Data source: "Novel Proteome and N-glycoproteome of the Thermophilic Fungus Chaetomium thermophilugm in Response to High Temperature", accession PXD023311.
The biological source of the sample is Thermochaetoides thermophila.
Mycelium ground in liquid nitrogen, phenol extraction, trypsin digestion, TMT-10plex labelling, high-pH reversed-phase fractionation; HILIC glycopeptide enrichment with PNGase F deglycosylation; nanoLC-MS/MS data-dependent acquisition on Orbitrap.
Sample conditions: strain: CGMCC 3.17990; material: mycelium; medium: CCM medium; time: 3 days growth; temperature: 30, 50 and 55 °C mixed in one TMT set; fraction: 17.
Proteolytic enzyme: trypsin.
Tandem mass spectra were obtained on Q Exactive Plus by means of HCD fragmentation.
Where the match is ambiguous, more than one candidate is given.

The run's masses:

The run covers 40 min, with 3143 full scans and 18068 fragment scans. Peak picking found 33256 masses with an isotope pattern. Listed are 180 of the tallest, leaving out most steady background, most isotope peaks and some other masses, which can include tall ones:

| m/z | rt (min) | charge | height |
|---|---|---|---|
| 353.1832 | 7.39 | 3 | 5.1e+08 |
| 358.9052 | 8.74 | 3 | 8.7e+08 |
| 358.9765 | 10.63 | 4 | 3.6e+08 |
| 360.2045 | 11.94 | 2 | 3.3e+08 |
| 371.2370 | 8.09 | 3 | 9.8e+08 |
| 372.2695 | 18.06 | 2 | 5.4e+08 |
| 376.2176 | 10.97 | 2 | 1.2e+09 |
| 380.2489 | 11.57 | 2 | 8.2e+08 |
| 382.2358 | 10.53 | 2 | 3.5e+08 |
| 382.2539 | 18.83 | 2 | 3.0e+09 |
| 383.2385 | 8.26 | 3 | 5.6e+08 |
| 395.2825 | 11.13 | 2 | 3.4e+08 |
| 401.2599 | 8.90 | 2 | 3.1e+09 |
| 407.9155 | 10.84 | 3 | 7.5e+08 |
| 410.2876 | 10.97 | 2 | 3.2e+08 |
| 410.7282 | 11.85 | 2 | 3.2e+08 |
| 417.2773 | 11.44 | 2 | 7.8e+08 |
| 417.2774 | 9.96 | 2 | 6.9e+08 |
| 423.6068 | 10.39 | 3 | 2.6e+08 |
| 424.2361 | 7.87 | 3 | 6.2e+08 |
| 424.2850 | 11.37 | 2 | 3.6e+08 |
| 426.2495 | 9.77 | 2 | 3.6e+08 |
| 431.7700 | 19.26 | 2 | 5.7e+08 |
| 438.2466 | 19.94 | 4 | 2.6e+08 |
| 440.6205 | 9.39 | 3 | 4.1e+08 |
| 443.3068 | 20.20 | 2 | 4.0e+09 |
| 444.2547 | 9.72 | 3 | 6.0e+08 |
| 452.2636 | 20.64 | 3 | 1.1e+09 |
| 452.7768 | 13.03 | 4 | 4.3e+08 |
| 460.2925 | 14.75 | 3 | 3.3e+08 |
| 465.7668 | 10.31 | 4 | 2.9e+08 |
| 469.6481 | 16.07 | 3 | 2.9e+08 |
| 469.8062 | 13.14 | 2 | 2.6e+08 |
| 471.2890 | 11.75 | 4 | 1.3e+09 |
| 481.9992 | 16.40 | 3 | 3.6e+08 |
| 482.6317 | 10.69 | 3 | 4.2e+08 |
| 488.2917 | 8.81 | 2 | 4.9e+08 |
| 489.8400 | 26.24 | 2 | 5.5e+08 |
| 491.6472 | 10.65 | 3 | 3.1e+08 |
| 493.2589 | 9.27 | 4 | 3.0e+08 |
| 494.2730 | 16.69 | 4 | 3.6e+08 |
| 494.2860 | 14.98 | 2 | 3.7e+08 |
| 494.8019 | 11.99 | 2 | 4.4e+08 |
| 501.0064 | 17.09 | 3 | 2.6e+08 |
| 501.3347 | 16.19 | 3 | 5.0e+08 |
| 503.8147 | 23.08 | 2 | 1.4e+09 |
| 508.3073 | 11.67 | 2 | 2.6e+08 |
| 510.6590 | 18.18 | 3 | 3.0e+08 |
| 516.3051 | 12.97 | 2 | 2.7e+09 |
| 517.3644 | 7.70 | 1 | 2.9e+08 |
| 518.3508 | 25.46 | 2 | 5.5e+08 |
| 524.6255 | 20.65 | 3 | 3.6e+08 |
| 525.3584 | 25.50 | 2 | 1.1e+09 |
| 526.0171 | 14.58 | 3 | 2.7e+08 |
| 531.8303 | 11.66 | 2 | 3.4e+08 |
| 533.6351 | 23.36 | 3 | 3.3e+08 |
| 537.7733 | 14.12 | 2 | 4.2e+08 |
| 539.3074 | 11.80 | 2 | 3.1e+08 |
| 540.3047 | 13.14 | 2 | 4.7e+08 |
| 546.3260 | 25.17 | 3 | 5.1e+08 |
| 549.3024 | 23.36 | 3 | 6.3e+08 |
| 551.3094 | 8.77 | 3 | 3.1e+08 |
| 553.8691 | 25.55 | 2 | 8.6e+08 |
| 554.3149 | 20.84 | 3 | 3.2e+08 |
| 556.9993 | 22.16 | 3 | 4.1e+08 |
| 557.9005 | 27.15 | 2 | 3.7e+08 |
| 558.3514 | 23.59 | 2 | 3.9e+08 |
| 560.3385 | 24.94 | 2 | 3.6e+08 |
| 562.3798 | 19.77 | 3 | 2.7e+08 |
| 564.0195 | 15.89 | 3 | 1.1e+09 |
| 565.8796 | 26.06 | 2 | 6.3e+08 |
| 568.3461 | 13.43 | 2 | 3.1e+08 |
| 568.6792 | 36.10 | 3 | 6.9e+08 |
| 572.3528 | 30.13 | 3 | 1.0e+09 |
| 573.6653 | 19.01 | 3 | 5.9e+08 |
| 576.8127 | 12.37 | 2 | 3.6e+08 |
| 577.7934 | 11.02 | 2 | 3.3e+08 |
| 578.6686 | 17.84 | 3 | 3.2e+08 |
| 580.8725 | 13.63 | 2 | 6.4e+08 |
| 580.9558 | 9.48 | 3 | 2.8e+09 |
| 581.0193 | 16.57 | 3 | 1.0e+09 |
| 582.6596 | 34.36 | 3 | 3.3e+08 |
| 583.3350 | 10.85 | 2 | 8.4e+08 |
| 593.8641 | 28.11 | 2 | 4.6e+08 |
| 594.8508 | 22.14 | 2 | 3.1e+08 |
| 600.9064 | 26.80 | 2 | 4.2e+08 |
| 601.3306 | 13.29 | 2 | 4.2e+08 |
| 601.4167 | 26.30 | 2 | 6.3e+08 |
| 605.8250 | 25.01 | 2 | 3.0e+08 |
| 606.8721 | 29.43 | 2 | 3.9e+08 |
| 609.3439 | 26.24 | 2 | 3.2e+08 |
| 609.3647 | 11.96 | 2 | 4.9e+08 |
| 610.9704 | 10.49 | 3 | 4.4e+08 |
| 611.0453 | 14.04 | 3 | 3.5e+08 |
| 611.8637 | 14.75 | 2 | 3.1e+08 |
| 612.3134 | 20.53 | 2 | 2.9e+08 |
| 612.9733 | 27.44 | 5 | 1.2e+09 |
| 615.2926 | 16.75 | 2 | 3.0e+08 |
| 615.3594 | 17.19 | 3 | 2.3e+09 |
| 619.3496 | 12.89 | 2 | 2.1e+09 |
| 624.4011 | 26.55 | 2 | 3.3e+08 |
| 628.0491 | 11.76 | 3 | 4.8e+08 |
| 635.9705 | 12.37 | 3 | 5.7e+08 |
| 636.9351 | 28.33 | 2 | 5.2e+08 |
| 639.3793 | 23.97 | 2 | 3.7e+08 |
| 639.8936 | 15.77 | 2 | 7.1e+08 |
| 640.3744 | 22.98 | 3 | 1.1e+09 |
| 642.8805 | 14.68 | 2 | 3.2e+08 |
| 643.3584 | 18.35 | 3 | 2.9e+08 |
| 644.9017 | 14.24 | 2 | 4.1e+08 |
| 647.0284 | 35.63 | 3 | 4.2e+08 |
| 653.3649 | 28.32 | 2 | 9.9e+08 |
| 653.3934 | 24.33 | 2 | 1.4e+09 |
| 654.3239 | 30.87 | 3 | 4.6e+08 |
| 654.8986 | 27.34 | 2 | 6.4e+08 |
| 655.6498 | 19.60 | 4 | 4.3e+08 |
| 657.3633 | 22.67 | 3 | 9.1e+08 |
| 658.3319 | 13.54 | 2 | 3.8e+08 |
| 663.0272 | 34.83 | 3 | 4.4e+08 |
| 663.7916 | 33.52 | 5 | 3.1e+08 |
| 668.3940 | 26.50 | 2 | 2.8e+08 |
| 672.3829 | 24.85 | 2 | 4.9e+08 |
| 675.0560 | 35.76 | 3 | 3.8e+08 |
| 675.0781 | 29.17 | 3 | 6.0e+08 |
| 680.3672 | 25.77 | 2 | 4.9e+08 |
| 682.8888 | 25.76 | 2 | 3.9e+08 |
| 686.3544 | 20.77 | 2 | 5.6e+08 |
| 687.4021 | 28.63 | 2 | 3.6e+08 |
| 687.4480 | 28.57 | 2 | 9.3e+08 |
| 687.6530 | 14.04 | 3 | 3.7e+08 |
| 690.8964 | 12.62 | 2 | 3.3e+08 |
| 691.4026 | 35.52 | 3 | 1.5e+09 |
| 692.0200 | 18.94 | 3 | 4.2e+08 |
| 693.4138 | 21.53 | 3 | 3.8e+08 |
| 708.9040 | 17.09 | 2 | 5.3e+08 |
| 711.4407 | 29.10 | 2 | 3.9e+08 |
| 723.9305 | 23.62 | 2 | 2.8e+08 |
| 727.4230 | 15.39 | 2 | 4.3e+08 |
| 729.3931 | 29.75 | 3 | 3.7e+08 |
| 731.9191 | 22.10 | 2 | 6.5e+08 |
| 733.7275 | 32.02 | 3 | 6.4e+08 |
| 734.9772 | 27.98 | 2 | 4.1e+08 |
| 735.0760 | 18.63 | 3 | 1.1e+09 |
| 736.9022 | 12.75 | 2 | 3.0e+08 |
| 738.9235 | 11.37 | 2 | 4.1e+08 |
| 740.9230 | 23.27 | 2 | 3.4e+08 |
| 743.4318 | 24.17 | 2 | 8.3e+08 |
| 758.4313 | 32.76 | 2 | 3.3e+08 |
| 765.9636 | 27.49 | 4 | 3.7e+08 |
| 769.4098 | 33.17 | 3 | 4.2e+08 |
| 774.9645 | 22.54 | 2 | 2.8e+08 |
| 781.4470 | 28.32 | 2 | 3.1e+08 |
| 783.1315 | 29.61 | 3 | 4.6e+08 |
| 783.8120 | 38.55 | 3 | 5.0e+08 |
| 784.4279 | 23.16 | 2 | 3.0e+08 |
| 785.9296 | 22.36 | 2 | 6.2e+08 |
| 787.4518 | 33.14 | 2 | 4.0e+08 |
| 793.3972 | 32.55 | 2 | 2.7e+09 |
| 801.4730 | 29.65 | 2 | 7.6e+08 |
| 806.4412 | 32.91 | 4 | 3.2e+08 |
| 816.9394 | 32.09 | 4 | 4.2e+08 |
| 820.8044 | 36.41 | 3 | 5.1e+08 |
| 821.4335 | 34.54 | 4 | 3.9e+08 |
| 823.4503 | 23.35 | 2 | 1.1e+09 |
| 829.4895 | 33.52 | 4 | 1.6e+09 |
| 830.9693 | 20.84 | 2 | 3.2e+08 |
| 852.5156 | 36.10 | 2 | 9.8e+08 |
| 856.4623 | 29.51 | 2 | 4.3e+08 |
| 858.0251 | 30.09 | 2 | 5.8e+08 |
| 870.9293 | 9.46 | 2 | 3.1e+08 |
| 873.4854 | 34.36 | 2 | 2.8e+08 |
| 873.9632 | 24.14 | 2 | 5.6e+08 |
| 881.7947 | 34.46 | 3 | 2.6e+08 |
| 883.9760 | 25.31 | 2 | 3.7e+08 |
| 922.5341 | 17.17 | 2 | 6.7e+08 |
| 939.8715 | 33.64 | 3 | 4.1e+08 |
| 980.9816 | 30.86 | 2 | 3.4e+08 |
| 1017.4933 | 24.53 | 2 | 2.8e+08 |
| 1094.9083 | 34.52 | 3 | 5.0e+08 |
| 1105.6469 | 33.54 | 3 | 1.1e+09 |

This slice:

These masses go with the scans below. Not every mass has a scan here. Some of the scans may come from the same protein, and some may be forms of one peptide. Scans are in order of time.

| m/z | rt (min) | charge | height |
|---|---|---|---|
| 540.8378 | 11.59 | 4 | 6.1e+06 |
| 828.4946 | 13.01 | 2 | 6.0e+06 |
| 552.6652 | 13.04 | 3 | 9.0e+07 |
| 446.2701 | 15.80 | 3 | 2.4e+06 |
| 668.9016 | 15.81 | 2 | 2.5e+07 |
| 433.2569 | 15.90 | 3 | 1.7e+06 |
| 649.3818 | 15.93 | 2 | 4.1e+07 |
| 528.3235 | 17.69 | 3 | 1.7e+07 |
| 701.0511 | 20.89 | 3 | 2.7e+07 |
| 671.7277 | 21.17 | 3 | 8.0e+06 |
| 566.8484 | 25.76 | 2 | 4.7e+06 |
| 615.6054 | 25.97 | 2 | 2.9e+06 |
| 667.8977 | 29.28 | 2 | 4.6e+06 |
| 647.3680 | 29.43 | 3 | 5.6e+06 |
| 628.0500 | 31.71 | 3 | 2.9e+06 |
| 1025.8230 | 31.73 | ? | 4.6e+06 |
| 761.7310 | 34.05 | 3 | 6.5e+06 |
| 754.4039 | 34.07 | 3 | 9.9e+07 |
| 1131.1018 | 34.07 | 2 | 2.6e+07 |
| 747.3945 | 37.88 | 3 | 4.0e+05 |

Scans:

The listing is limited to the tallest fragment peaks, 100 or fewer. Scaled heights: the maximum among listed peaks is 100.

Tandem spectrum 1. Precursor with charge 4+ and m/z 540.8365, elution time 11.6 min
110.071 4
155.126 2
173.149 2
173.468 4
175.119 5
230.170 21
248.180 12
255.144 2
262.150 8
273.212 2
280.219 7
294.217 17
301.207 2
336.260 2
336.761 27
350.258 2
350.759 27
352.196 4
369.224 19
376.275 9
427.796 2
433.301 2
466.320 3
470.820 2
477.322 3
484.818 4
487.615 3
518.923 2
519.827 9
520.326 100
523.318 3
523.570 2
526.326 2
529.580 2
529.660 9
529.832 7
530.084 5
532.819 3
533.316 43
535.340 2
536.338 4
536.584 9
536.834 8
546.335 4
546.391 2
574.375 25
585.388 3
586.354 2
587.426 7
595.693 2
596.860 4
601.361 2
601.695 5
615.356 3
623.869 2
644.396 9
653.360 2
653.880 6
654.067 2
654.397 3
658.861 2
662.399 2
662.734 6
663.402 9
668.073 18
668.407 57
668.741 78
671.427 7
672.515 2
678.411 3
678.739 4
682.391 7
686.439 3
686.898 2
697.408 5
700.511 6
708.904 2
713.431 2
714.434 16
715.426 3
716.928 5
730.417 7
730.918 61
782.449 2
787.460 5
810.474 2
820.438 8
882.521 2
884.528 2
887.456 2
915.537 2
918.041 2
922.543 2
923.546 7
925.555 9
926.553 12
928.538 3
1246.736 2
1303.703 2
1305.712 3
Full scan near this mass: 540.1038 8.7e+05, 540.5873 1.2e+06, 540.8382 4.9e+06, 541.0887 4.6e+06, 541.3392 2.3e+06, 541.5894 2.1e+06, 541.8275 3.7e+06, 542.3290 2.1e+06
Matches: {"(tmt)-K(tmt)IPGNTC(cam)K(tmt)PTK(tmt)": "99%"}
Ions assigned: {"376.275": "y1", "477.322": "y2", "574.375": "y3", "466.320": "y4²⁺", "546.335": "y5²⁺", "596.860": "y6²⁺", "653.880": "y7²⁺", "682.391": "y8²⁺", "730.918": "y9²⁺", "487.615": "y9³⁺", "787.460": "y10²⁺", "587.426": "b1", "294.217": "b1²⁺", "700.511": "b2", "350.759": "b2²⁺", "427.796": "b4²⁺", "484.818": "b5²⁺", "535.340": "b6²⁺", "615.356": "b7²⁺", "529.660": "b8³⁺", "595.693": "b10³⁺", "884.528": "b10-NH3²⁺", "672.515": "a2", "536.338": "precursor-H2O⁴⁺", "536.584": "precursor-NH3⁴⁺", "887.456": "PGNTC(cam)K(tmt) internal", "230.170": "whole tag", "536.834": "precursor-NH3⁴⁺ iso1"}

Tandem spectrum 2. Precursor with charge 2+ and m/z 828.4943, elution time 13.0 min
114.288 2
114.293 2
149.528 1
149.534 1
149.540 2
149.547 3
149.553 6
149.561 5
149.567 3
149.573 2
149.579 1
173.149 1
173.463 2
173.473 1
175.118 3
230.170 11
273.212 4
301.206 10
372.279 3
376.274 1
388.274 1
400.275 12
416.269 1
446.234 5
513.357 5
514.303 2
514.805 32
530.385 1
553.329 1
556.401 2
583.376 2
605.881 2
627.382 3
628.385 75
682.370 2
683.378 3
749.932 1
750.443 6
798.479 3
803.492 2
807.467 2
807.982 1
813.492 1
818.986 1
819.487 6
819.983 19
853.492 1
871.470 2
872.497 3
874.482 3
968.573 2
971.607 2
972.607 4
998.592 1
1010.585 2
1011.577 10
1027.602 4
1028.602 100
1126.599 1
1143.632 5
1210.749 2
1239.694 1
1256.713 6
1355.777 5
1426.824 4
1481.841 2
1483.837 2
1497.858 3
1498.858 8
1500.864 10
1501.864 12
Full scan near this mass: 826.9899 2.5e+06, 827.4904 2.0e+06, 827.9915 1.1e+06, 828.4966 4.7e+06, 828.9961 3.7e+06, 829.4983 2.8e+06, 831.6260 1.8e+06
Matches: {"(tmt)-AVLDPQK(tmt)PSSR": "99%"}
Ions assigned: {"175.118": "y1", "446.234": "y4", "803.492": "y5", "1028.602": "y7", "514.805": "y7²⁺", "1143.632": "y8", "1256.713": "y9", "1355.777": "y10", "301.206": "b1", "400.275": "b2", "513.357": "b3", "628.385": "b4", "853.492": "b6", "1210.749": "b7", "605.881": "b7²⁺", "1010.585": "y7-H2O", "1011.577": "y7-NH3", "1126.599": "y8-NH3", "1239.694": "y9-NH3", "273.212": "a1", "372.279": "a2", "819.487": "precursor-H2O²⁺", "819.983": "precursor-NH3²⁺", "583.376": "PQK(tmt) internal", "230.170": "whole tag"}

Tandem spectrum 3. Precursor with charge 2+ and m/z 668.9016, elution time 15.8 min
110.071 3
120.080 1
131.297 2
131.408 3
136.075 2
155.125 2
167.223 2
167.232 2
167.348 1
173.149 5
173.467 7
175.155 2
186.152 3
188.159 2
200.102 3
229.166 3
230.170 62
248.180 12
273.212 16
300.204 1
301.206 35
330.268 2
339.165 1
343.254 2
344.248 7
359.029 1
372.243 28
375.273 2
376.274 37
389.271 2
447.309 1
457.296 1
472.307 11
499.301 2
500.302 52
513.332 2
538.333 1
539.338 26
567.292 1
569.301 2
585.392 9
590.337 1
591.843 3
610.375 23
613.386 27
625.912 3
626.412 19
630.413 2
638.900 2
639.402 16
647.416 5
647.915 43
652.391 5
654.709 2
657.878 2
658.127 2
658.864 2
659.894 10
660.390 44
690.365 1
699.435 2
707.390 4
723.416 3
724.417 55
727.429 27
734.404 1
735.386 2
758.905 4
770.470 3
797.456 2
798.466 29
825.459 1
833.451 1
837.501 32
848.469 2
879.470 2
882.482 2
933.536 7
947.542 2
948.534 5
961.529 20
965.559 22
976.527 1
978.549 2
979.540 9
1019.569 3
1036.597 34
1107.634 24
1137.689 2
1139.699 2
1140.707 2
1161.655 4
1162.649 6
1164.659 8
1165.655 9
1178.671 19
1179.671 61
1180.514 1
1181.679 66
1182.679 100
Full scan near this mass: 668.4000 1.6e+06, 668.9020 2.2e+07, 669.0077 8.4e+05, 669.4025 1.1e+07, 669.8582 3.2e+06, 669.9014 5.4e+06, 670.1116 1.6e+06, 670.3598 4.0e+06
Matches: {"(tmt)-AAQINAYK(tmt)": "99%"}
Ions assigned: {"376.274": "y1", "539.338": "y2", "610.375": "y3", "724.417": "y4", "837.501": "y5", "965.559": "y6", "1036.597": "y7", "301.206": "b1", "372.243": "b2", "500.302": "b3", "613.386": "b4", "727.429": "b5", "798.466": "b6", "961.529": "b7", "707.390": "y4-NH3", "948.534": "y6-NH3", "1019.569": "y7-NH3", "273.212": "a1", "344.248": "a2", "472.307": "a3", "585.392": "a4", "699.435": "a5", "770.470": "a6", "933.536": "a7", "659.894": "precursor-H2O²⁺", "660.390": "precursor-NH3²⁺", "200.102": "AQ internal", "136.075": "imm Y", "230.170": "whole tag"}

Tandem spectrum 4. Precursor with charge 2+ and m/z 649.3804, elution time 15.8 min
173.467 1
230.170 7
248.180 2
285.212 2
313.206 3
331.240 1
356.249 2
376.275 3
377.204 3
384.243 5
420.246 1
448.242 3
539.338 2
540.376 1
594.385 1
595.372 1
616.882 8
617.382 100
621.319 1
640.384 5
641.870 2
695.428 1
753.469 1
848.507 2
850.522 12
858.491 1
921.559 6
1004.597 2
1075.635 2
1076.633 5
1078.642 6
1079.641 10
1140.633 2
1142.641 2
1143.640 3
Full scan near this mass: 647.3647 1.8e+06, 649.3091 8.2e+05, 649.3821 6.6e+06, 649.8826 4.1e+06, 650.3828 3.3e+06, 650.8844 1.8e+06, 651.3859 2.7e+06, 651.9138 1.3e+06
Matches: {"(tmt)-M(ox)APITYK(tmt)": "99%"}
Ions assigned: {"376.275": "y1", "539.338": "y2", "640.384": "y3", "753.469": "y4", "850.522": "y5", "921.559": "y6", "377.204": "b1", "448.242": "b2", "384.243": "b2-CH4SO", "695.428": "b5-CH4SO", "858.491": "b6-CH4SO", "420.246": "a2", "617.382": "precursor-CH4SO²⁺", "230.170": "whole tag"}

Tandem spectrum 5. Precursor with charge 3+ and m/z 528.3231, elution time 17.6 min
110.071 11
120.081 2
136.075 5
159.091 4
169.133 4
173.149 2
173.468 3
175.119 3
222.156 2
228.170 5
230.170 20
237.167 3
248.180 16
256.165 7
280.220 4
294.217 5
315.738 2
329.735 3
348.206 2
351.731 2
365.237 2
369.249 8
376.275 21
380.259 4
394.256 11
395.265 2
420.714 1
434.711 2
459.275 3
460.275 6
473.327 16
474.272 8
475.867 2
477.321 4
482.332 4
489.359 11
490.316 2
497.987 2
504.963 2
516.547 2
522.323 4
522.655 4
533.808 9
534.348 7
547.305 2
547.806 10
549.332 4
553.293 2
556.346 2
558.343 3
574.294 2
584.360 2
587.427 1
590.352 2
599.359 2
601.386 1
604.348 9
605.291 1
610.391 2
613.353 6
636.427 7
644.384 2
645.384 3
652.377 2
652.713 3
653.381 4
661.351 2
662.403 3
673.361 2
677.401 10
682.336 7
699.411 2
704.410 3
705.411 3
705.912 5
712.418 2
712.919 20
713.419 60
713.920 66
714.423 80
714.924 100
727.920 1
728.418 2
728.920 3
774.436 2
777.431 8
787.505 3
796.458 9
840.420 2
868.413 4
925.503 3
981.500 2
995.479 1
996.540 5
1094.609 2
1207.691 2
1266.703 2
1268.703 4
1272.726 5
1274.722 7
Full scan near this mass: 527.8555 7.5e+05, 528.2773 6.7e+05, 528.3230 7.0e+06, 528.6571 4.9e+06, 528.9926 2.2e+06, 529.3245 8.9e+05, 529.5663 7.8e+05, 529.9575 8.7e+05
Matches: {"(tmt)-K(tmt)AEC(cam)FLK(tmt)": "99%"}
Ions assigned: {"376.275": "y1", "489.359": "y2", "636.427": "y3", "796.458": "y4", "925.503": "y5", "996.540": "y6", "587.427": "b1", "294.217": "b1²⁺", "329.735": "b2²⁺", "787.505": "b3", "394.256": "b3²⁺", "474.272": "b4²⁺", "1094.609": "b5", "547.806": "b5²⁺", "1207.691": "b6", "604.348": "b6²⁺", "522.323": "precursor-H2O³⁺", "120.081": "imm F", "230.170": "whole tag", "522.655": "precursor-H2O³⁺ iso1"}

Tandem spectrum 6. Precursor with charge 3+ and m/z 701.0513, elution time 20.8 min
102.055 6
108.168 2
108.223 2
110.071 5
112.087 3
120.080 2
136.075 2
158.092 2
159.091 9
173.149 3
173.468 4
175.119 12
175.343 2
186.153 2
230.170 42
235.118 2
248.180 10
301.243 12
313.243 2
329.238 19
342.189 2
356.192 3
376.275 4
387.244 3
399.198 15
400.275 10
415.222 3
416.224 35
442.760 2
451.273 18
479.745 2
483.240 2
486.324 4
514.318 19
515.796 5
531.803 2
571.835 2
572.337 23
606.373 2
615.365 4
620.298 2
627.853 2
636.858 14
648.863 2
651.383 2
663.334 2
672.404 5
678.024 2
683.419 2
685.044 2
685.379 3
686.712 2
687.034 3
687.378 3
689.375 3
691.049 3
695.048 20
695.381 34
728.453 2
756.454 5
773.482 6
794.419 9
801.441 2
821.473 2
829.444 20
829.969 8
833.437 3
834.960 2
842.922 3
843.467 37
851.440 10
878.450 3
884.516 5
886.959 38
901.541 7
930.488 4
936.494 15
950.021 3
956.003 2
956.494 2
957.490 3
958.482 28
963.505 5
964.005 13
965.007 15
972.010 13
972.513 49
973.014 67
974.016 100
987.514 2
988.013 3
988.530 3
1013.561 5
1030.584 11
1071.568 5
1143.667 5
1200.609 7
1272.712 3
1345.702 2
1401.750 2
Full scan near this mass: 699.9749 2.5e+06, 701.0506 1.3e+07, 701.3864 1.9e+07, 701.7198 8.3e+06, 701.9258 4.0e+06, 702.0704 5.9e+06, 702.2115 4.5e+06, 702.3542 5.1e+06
Matches: {"(tmt)-VANWEEIEQK(tmt)PGSR": "99%"}
Ions assigned: {"175.119": "y1", "416.224": "y4", "773.482": "y5", "387.244": "y5²⁺", "901.541": "y6", "451.273": "y6²⁺", "1030.584": "y7", "515.796": "y7²⁺", "1143.667": "y8", "572.337": "y8²⁺", "1272.712": "y9", "636.858": "y9²⁺", "1401.750": "y10", "794.419": "y11²⁺", "851.440": "y12²⁺", "886.959": "y13²⁺", "329.238": "b1", "400.275": "b2", "514.318": "b3", "829.444": "b5", "958.482": "b6", "1071.568": "b7", "1200.609": "b8", "843.467": "b10²⁺", "158.092": "y1-NH3", "399.198": "y4-NH3", "756.454": "y5-NH3", "884.516": "y6-NH3", "442.760": "y6-NH3²⁺", "1013.561": "y7-NH3", "627.853": "y9-H2O²⁺", "842.922": "y12-NH3²⁺", "878.450": "y13-NH3²⁺", "301.243": "a1", "486.324": "a3", "801.441": "a5", "930.488": "a6", "695.048": "precursor-H2O³⁺", "695.381": "precursor-NH3³⁺", "615.365": "EQK(tmt) internal", "728.453": "IEQK(tmt) internal", "102.055": "imm E", "112.087": "imm R-NH3", "159.091": "imm W", "230.170": "whole tag"}

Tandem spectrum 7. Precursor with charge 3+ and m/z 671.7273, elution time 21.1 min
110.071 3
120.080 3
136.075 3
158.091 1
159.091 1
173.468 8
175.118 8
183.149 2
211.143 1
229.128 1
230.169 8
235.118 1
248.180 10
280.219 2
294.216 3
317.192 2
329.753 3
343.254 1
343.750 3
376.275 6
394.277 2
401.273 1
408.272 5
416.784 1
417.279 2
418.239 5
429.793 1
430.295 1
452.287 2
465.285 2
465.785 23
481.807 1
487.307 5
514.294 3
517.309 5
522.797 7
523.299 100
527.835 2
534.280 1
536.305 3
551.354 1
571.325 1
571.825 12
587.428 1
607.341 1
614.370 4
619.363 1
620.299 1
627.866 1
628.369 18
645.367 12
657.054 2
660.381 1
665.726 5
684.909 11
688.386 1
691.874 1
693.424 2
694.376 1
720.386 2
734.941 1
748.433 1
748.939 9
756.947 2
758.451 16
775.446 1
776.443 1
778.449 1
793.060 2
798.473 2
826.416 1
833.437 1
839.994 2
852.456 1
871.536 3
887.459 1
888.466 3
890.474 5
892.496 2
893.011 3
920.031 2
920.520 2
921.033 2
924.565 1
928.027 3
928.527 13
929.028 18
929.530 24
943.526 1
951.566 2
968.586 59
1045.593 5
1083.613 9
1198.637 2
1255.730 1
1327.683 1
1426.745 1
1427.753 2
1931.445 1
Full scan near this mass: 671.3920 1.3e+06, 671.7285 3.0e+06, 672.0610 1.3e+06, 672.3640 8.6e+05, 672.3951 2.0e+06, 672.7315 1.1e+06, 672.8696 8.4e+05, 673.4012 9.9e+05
Matches: {"(tmt)-K(tmt)VEDDPILQVTAAR": "99%"}
Ions assigned: {"175.118": "y1", "317.192": "y3", "418.239": "y4", "517.309": "y5", "645.367": "y6", "758.451": "y7", "871.536": "y8", "968.586": "y9", "1083.613": "y10", "1198.637": "y11", "1327.683": "y12", "1426.745": "y13", "587.428": "b1", "294.216": "b1²⁺", "343.750": "b2²⁺", "408.272": "b3²⁺", "465.785": "b4²⁺", "1045.593": "b5", "523.299": "b5²⁺", "571.825": "b6²⁺", "1255.730": "b7", "628.369": "b7²⁺", "684.909": "b8²⁺", "748.939": "b9²⁺", "798.473": "b10²⁺", "920.031": "b13²⁺", "158.091": "y1-NH3", "229.128": "y2-NH3", "951.566": "y9-NH3", "514.294": "b5-H2O²⁺", "619.363": "b7-H2O²⁺", "839.994": "b11-H2O²⁺", "665.726": "precursor-H2O³⁺", "183.149": "PI-CO internal", "211.143": "PI internal", "452.287": "PILQ internal", "551.354": "PILQV internal", "230.169": "whole tag", "1427.753": "y13 iso1"}

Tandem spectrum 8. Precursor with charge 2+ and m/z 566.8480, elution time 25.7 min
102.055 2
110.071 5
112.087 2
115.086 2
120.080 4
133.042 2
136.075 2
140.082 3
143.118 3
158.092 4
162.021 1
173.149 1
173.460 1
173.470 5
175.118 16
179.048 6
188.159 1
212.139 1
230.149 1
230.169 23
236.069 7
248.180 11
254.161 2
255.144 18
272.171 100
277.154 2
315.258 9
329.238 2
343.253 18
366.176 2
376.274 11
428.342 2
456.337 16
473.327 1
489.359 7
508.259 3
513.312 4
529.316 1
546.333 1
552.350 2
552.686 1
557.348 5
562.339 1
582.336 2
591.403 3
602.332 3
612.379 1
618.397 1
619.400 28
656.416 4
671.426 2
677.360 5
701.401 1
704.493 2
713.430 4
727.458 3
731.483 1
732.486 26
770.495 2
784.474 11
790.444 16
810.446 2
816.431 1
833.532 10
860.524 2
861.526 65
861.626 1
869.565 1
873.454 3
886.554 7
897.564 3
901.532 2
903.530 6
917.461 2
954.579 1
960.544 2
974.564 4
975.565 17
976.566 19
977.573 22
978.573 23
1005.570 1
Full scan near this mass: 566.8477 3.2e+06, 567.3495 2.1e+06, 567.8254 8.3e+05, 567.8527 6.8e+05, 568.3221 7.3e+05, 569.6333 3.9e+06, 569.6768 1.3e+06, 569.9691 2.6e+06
Matches: {"(tmt)-ILYLEPR": "99%"}
Ions assigned: {"175.118": "y1", "272.171": "y2", "677.360": "y5", "790.444": "y6", "343.253": "b1", "456.337": "b2", "619.400": "b3", "732.486": "b4", "861.526": "b5", "158.092": "y1-NH3", "254.161": "y2-H2O", "255.144": "y2-NH3", "315.258": "a1", "428.342": "a2", "591.403": "a3", "704.493": "a4", "833.532": "a5", "277.154": "LY internal", "102.055": "imm E", "112.087": "imm R-NH3", "136.075": "imm Y", "230.169": "whole tag"}

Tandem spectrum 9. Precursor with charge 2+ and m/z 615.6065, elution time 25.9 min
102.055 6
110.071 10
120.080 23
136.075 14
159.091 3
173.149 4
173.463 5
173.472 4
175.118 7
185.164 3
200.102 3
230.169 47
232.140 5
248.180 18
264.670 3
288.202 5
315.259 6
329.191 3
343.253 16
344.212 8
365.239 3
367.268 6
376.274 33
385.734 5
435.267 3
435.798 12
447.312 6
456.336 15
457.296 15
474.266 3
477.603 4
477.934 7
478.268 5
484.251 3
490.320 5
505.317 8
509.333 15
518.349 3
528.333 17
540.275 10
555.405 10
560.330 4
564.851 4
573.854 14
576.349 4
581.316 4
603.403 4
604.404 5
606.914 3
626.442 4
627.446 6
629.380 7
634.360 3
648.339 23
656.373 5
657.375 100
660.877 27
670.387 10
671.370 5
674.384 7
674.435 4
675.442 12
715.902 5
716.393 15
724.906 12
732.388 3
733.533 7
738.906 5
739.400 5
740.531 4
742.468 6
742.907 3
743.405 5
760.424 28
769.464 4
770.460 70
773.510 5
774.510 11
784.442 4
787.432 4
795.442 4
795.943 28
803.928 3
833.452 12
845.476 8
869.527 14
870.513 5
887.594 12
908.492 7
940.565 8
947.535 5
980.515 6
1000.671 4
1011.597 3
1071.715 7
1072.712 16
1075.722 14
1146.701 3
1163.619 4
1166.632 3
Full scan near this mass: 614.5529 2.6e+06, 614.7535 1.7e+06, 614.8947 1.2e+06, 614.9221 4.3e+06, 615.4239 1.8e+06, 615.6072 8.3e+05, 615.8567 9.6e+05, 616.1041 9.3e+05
Matches: not identified

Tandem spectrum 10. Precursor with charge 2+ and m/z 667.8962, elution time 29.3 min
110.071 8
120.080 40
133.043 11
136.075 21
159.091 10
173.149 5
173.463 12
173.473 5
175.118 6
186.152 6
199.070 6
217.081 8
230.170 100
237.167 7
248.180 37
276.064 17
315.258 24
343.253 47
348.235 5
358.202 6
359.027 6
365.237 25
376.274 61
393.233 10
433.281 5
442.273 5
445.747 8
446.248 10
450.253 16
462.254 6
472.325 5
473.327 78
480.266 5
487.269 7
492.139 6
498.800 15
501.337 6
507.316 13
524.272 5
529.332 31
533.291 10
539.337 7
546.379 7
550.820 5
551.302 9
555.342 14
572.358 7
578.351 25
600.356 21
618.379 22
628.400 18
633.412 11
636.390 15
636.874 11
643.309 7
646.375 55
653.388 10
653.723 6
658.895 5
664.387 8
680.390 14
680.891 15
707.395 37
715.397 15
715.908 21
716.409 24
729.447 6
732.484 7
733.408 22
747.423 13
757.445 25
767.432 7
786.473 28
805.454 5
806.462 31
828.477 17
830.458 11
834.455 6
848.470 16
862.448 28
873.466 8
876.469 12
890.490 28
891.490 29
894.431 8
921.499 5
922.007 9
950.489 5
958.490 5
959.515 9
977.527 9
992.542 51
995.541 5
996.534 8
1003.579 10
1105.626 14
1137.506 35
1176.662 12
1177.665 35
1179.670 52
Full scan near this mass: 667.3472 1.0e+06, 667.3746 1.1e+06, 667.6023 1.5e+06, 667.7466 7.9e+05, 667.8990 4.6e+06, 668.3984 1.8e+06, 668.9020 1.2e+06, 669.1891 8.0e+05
Matches: {"(tmt)-LWVEAMK(tmt)": "99%"}
Ions assigned: {"376.274": "y1", "507.316": "y2", "578.351": "y3", "707.395": "y4", "806.462": "y5", "992.542": "y6", "343.253": "b1", "529.332": "b2", "628.400": "b3", "757.445": "b4", "828.477": "b5", "959.515": "b6", "315.258": "a1", "501.337": "a2", "729.447": "a4", "658.895": "precursor-H2O²⁺", "159.091": "imm W", "230.170": "whole tag"}

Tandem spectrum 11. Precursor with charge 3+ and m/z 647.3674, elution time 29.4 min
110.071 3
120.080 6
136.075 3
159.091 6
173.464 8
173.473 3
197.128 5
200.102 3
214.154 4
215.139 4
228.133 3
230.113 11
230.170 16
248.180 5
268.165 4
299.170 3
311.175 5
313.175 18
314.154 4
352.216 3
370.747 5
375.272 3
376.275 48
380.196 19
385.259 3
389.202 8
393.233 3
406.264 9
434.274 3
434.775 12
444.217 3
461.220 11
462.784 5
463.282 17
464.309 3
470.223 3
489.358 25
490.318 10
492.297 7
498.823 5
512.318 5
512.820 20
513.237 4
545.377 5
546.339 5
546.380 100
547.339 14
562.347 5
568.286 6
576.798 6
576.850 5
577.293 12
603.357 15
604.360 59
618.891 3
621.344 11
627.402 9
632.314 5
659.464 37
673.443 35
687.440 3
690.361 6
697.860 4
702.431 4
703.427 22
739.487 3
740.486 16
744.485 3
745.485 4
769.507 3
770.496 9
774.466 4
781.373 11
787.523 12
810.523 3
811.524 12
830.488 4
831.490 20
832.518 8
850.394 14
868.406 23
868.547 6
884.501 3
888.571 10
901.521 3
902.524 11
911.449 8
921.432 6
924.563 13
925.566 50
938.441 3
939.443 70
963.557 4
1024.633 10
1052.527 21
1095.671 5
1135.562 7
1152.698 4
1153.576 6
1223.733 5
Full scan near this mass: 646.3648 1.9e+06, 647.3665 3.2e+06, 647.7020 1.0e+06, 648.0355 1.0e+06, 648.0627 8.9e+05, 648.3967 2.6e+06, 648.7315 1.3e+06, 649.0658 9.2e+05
Matches: {"(tmt)-YVEC(cam)SALTQLGLK(tmt)": "99%"}
Ions assigned: {"376.275": "y1", "489.358": "y2", "546.380": "y3", "659.464": "y4", "787.523": "y5", "888.571": "y6", "393.233": "b1", "492.297": "b2", "621.344": "b3", "781.373": "b4", "868.406": "b5", "939.443": "b6", "1052.527": "b7", "1153.576": "b8", "770.496": "y5-NH3", "850.394": "b5-H2O", "921.432": "b6-H2O", "1135.562": "b8-H2O", "464.309": "a2", "911.449": "a6", "299.170": "QLG internal", "136.075": "imm Y", "230.170": "whole tag"}

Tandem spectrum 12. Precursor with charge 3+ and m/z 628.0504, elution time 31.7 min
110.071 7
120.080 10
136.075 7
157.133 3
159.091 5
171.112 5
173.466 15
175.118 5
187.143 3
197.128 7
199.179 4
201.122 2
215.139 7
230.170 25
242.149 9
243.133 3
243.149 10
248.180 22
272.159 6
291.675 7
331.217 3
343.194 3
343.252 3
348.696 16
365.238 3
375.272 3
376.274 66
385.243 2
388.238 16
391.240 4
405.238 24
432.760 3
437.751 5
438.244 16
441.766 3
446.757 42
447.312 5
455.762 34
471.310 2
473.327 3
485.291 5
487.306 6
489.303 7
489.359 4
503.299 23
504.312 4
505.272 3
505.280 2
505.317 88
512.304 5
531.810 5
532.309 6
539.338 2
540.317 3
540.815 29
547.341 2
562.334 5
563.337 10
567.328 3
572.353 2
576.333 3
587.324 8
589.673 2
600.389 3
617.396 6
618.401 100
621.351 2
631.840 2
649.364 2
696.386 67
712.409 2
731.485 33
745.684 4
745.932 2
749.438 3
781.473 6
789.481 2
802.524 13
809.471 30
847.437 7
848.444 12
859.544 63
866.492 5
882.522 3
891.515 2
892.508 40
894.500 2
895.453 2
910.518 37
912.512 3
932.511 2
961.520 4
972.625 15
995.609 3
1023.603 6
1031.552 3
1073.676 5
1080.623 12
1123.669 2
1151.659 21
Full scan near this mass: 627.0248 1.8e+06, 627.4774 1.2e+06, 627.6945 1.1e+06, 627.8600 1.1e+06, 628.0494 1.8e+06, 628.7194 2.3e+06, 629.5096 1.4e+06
Matches: {"(tmt)-TGPPNLTIGAILEK(tmt)": "99%"}
Ions assigned: {"376.274": "y1", "505.317": "y2", "618.401": "y3", "731.485": "y4", "802.524": "y5", "859.544": "y6", "972.625": "y7", "1073.676": "y8", "331.217": "b1", "388.238": "b2", "485.291": "b3", "696.386": "b5", "809.471": "b6", "910.518": "b7", "1023.603": "b8", "1080.623": "b9", "1151.659": "b10", "487.306": "y2-H2O", "600.389": "y3-H2O", "892.508": "b7-H2O", "781.473": "a6", "882.522": "a7", "995.609": "a8", "1123.669": "a10", "171.112": "IG internal", "187.143": "LT-CO internal", "197.128": "LT-H2O internal", "215.139": "LT internal", "242.149": "IGA internal", "243.133": "LE internal", "272.159": "TIG internal", "343.194": "TIGA internal", "385.243": "LTIG internal", "230.170": "whole tag"}

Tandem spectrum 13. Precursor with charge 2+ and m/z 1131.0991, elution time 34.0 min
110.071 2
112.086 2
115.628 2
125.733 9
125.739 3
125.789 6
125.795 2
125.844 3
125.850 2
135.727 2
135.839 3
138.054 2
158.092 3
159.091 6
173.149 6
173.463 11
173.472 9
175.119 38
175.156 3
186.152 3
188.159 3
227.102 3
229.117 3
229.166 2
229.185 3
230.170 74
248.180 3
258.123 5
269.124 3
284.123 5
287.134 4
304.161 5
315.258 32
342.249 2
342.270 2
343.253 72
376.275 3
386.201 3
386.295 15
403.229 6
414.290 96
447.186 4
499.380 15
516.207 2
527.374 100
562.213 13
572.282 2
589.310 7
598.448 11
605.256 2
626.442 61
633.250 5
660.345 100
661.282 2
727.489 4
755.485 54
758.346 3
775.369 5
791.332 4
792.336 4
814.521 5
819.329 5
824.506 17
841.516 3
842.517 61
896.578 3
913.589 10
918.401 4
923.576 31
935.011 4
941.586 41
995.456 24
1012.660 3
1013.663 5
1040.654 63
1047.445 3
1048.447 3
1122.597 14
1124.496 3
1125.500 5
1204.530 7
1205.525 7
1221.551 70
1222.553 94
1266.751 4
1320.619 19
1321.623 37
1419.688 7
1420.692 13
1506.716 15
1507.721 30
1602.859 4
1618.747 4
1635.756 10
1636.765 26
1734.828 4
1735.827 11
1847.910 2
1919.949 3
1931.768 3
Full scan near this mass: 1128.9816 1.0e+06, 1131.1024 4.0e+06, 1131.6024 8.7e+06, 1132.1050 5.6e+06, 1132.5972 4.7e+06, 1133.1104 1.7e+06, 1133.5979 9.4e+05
Matches: {"(tmt)-LALVESVVPEGYDAWVER": "99%"}
Ions assigned: {"175.119": "y1", "304.161": "y2", "403.229": "y3", "589.310": "y4", "660.345": "y5", "775.369": "y6", "995.456": "y8", "1124.496": "y9", "1221.551": "y10", "1320.619": "y11", "1419.688": "y12", "1506.716": "y13", "1635.756": "y14", "1734.828": "y15", "1847.910": "y16", "343.253": "b1", "414.290": "b2", "527.374": "b3", "626.442": "b4", "755.485": "b5", "842.517": "b6", "941.586": "b7", "1040.654": "b8", "1266.751": "b10", "158.092": "y1-NH3", "287.134": "y2-NH3", "386.201": "y3-NH3", "572.282": "y4-NH3", "758.346": "y6-NH3", "1204.530": "y10-NH3", "1618.747": "y14-NH3", "824.506": "b6-H2O", "923.576": "b7-H2O", "315.258": "a1", "386.295": "a2", "499.380": "a3", "598.448": "a4", "727.489": "a5", "814.521": "a6", "913.589": "a7", "1012.660": "a8", "1122.597": "precursor-NH3²⁺", "227.102": "PE internal", "229.117": "VE internal", "258.123": "AW internal", "284.123": "PEG internal", "447.186": "PEGY internal", "562.213": "PEGYD internal", "633.250": "PEGYDA internal", "112.086": "imm R-NH3", "159.091": "imm W", "230.170": "whole tag", "1205.525": "y10-NH3 iso1", "1222.553": "y10 iso1"}

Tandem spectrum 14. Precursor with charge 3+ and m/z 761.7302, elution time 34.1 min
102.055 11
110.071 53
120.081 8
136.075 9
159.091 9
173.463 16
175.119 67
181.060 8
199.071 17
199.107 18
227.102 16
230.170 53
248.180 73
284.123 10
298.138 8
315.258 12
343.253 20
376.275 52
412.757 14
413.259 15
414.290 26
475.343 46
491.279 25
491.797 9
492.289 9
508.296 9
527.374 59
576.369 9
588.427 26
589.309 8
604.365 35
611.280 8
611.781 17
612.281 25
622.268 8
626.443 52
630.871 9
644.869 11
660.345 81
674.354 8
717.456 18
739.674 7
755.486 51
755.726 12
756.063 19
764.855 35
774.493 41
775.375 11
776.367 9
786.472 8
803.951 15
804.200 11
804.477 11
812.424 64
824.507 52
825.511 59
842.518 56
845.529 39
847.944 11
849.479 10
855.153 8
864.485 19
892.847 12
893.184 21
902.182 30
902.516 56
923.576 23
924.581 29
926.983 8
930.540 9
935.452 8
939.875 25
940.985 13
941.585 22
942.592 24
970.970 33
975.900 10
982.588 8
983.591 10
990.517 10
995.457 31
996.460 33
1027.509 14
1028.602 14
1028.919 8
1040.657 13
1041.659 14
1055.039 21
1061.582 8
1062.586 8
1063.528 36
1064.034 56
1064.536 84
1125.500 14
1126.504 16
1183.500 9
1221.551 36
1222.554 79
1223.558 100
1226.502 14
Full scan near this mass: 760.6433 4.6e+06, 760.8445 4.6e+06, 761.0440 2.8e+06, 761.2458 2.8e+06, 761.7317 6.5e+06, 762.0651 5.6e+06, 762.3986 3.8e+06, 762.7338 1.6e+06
Relative to scan 13, this peptide measures about 21.99 Da heavier. The peaks in common include that scan's b6, b7, b8, y1, y4, y5, y6 and y8.
Matches: {"(tmt)-LALVESVVPEGYDAWVER + a sodium ion in place of a proton (+21.982 Da) (site open)": "90%"}
Ions assigned: {"175.119": "y1", "589.309": "y4", "660.345": "y5", "775.375": "y6", "995.457": "y8", "622.268": "y10²⁺", "764.855": "y13²⁺", "935.452": "y16²⁺", "970.970": "y17²⁺", "343.253": "b1", "414.290": "b2", "527.374": "b3", "626.443": "b4", "755.486": "b5", "842.518": "b6", "941.585": "b7", "1040.657": "b8", "1226.502": "y10-NH3", "824.507": "b6-H2O", "923.576": "b7-H2O", "315.258": "a1", "755.726": "precursor-H2O³⁺", "756.063": "precursor-NH3³⁺", "102.055": "imm E", "136.075": "imm Y", "159.091": "imm W", "230.170": "whole tag", "942.592": "b7 iso1", "996.460": "y8 iso1", "1041.659": "b8 iso1"}

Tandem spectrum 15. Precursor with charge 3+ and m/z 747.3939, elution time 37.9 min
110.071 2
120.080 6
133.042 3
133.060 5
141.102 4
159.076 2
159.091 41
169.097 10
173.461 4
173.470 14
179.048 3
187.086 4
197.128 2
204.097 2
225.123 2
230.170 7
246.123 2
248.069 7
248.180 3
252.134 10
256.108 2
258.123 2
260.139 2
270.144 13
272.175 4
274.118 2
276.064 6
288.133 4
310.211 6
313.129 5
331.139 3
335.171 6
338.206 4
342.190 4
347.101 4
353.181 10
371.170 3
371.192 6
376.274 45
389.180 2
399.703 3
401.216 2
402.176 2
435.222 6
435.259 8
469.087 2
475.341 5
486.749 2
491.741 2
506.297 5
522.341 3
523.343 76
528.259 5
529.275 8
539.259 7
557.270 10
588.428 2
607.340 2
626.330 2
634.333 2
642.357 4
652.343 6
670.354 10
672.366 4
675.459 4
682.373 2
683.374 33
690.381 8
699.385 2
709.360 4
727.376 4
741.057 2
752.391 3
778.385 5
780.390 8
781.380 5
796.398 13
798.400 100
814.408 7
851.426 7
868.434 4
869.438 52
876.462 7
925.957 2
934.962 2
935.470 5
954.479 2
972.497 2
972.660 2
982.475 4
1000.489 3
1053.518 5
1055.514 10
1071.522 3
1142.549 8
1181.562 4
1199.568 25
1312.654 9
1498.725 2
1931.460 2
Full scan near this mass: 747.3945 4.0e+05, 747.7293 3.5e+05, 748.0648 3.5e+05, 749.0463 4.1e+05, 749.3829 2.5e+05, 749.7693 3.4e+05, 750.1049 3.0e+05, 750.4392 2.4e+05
Matches: unknown

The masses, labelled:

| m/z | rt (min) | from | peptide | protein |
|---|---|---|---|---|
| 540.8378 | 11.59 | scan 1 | (tmt)-K(tmt)IPGNTC(cam)K(tmt)PTK(tmt) | Vacuolar protein sorting/targeting protein 10 (G0S0A2) |
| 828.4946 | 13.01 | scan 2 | (tmt)-AVLDPQK(tmt)PSSR | GTPase rac-like protein (G0S1B9) |
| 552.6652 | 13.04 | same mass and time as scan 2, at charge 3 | (tmt)-AVLDPQK(tmt)PSSR | GTPase rac-like protein (G0S1B9) |
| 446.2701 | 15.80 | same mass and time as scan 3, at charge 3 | (tmt)-AAQINAYK(tmt) | GTPase rac-like protein (G0S1B9) |
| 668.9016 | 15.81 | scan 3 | (tmt)-AAQINAYK(tmt) | GTPase rac-like protein (G0S1B9) |
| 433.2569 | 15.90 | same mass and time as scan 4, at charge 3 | (tmt)-M(ox)APITYK(tmt) | GTPase rac-like protein (G0S1B9) |
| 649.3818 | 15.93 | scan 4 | (tmt)-M(ox)APITYK(tmt) | GTPase rac-like protein (G0S1B9) |
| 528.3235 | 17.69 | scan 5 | (tmt)-K(tmt)AEC(cam)FLK(tmt) | Vacuolar protein sorting/targeting protein 10 (G0S0A2) |
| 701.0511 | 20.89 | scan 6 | (tmt)-VANWEEIEQK(tmt)PGSR | Vacuolar protein sorting/targeting protein 10 (G0S0A2) |
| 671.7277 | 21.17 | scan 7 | (tmt)-K(tmt)VEDDPILQVTAAR | Pre-mRNA splicing factor prp1-like protein (G0SDA3) |
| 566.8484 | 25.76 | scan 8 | (tmt)-ILYLEPR | Pre-mRNA splicing factor prp1-like protein (G0SDA3) |
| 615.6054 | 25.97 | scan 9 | not assigned | - |
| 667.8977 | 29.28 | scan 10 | (tmt)-LWVEAMK(tmt) | Pre-mRNA splicing factor prp1-like protein (G0SDA3) |
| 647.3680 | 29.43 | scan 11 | (tmt)-YVEC(cam)SALTQLGLK(tmt) | GTPase rac-like protein (G0S1B9) |
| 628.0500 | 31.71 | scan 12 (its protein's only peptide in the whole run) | (tmt)-TGPPNLTIGAILEK(tmt) | MMM1 (rests on one peptide) |
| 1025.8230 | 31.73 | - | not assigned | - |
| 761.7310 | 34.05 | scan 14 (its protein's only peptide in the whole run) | (tmt)-LALVESVVPEGYDAWVER with a sodium ion in place of a proton (+21.982 Da) (unlocalised) | NADH-ubiquinone oxidoreductase-like protein (G0S8H4) (rests on one peptide) |
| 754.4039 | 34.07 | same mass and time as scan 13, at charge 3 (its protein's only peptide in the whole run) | (tmt)-LALVESVVPEGYDAWVER | NADH-ubiquinone oxidoreductase-like protein (G0S8H4) (rests on one peptide) |
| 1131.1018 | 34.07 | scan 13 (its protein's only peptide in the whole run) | (tmt)-LALVESVVPEGYDAWVER | NADH-ubiquinone oxidoreductase-like protein (G0S8H4) (rests on one peptide) |
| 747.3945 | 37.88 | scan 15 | not assigned | - |

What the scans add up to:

- Scans 1, 5 and 6: 3 peptides of Vacuolar protein sorting/targeting protein 10 (CTHT_0009300, G0S0A2, Chaetomium thermophilum). These scans cover residues 371-384, 592-598 and 661-671 of its 1528 residues.
- Scans 2, 3, 4 and 11: 4 peptides of GTPase rac-like protein (CTHT_0013050, G0S1B9, Chaetomium thermophilum). These scans cover residues 138-144, 150-170 and 179-189 of its 199 residues.
- Scans 7, 8 and 10: 3 peptides of Pre-mRNA splicing factor prp1-like protein (CTHT_0051060, G0SDA3, Chaetomium thermophilum). These scans cover residues 354-360, 796-802 and 815-828 of its 920 residues.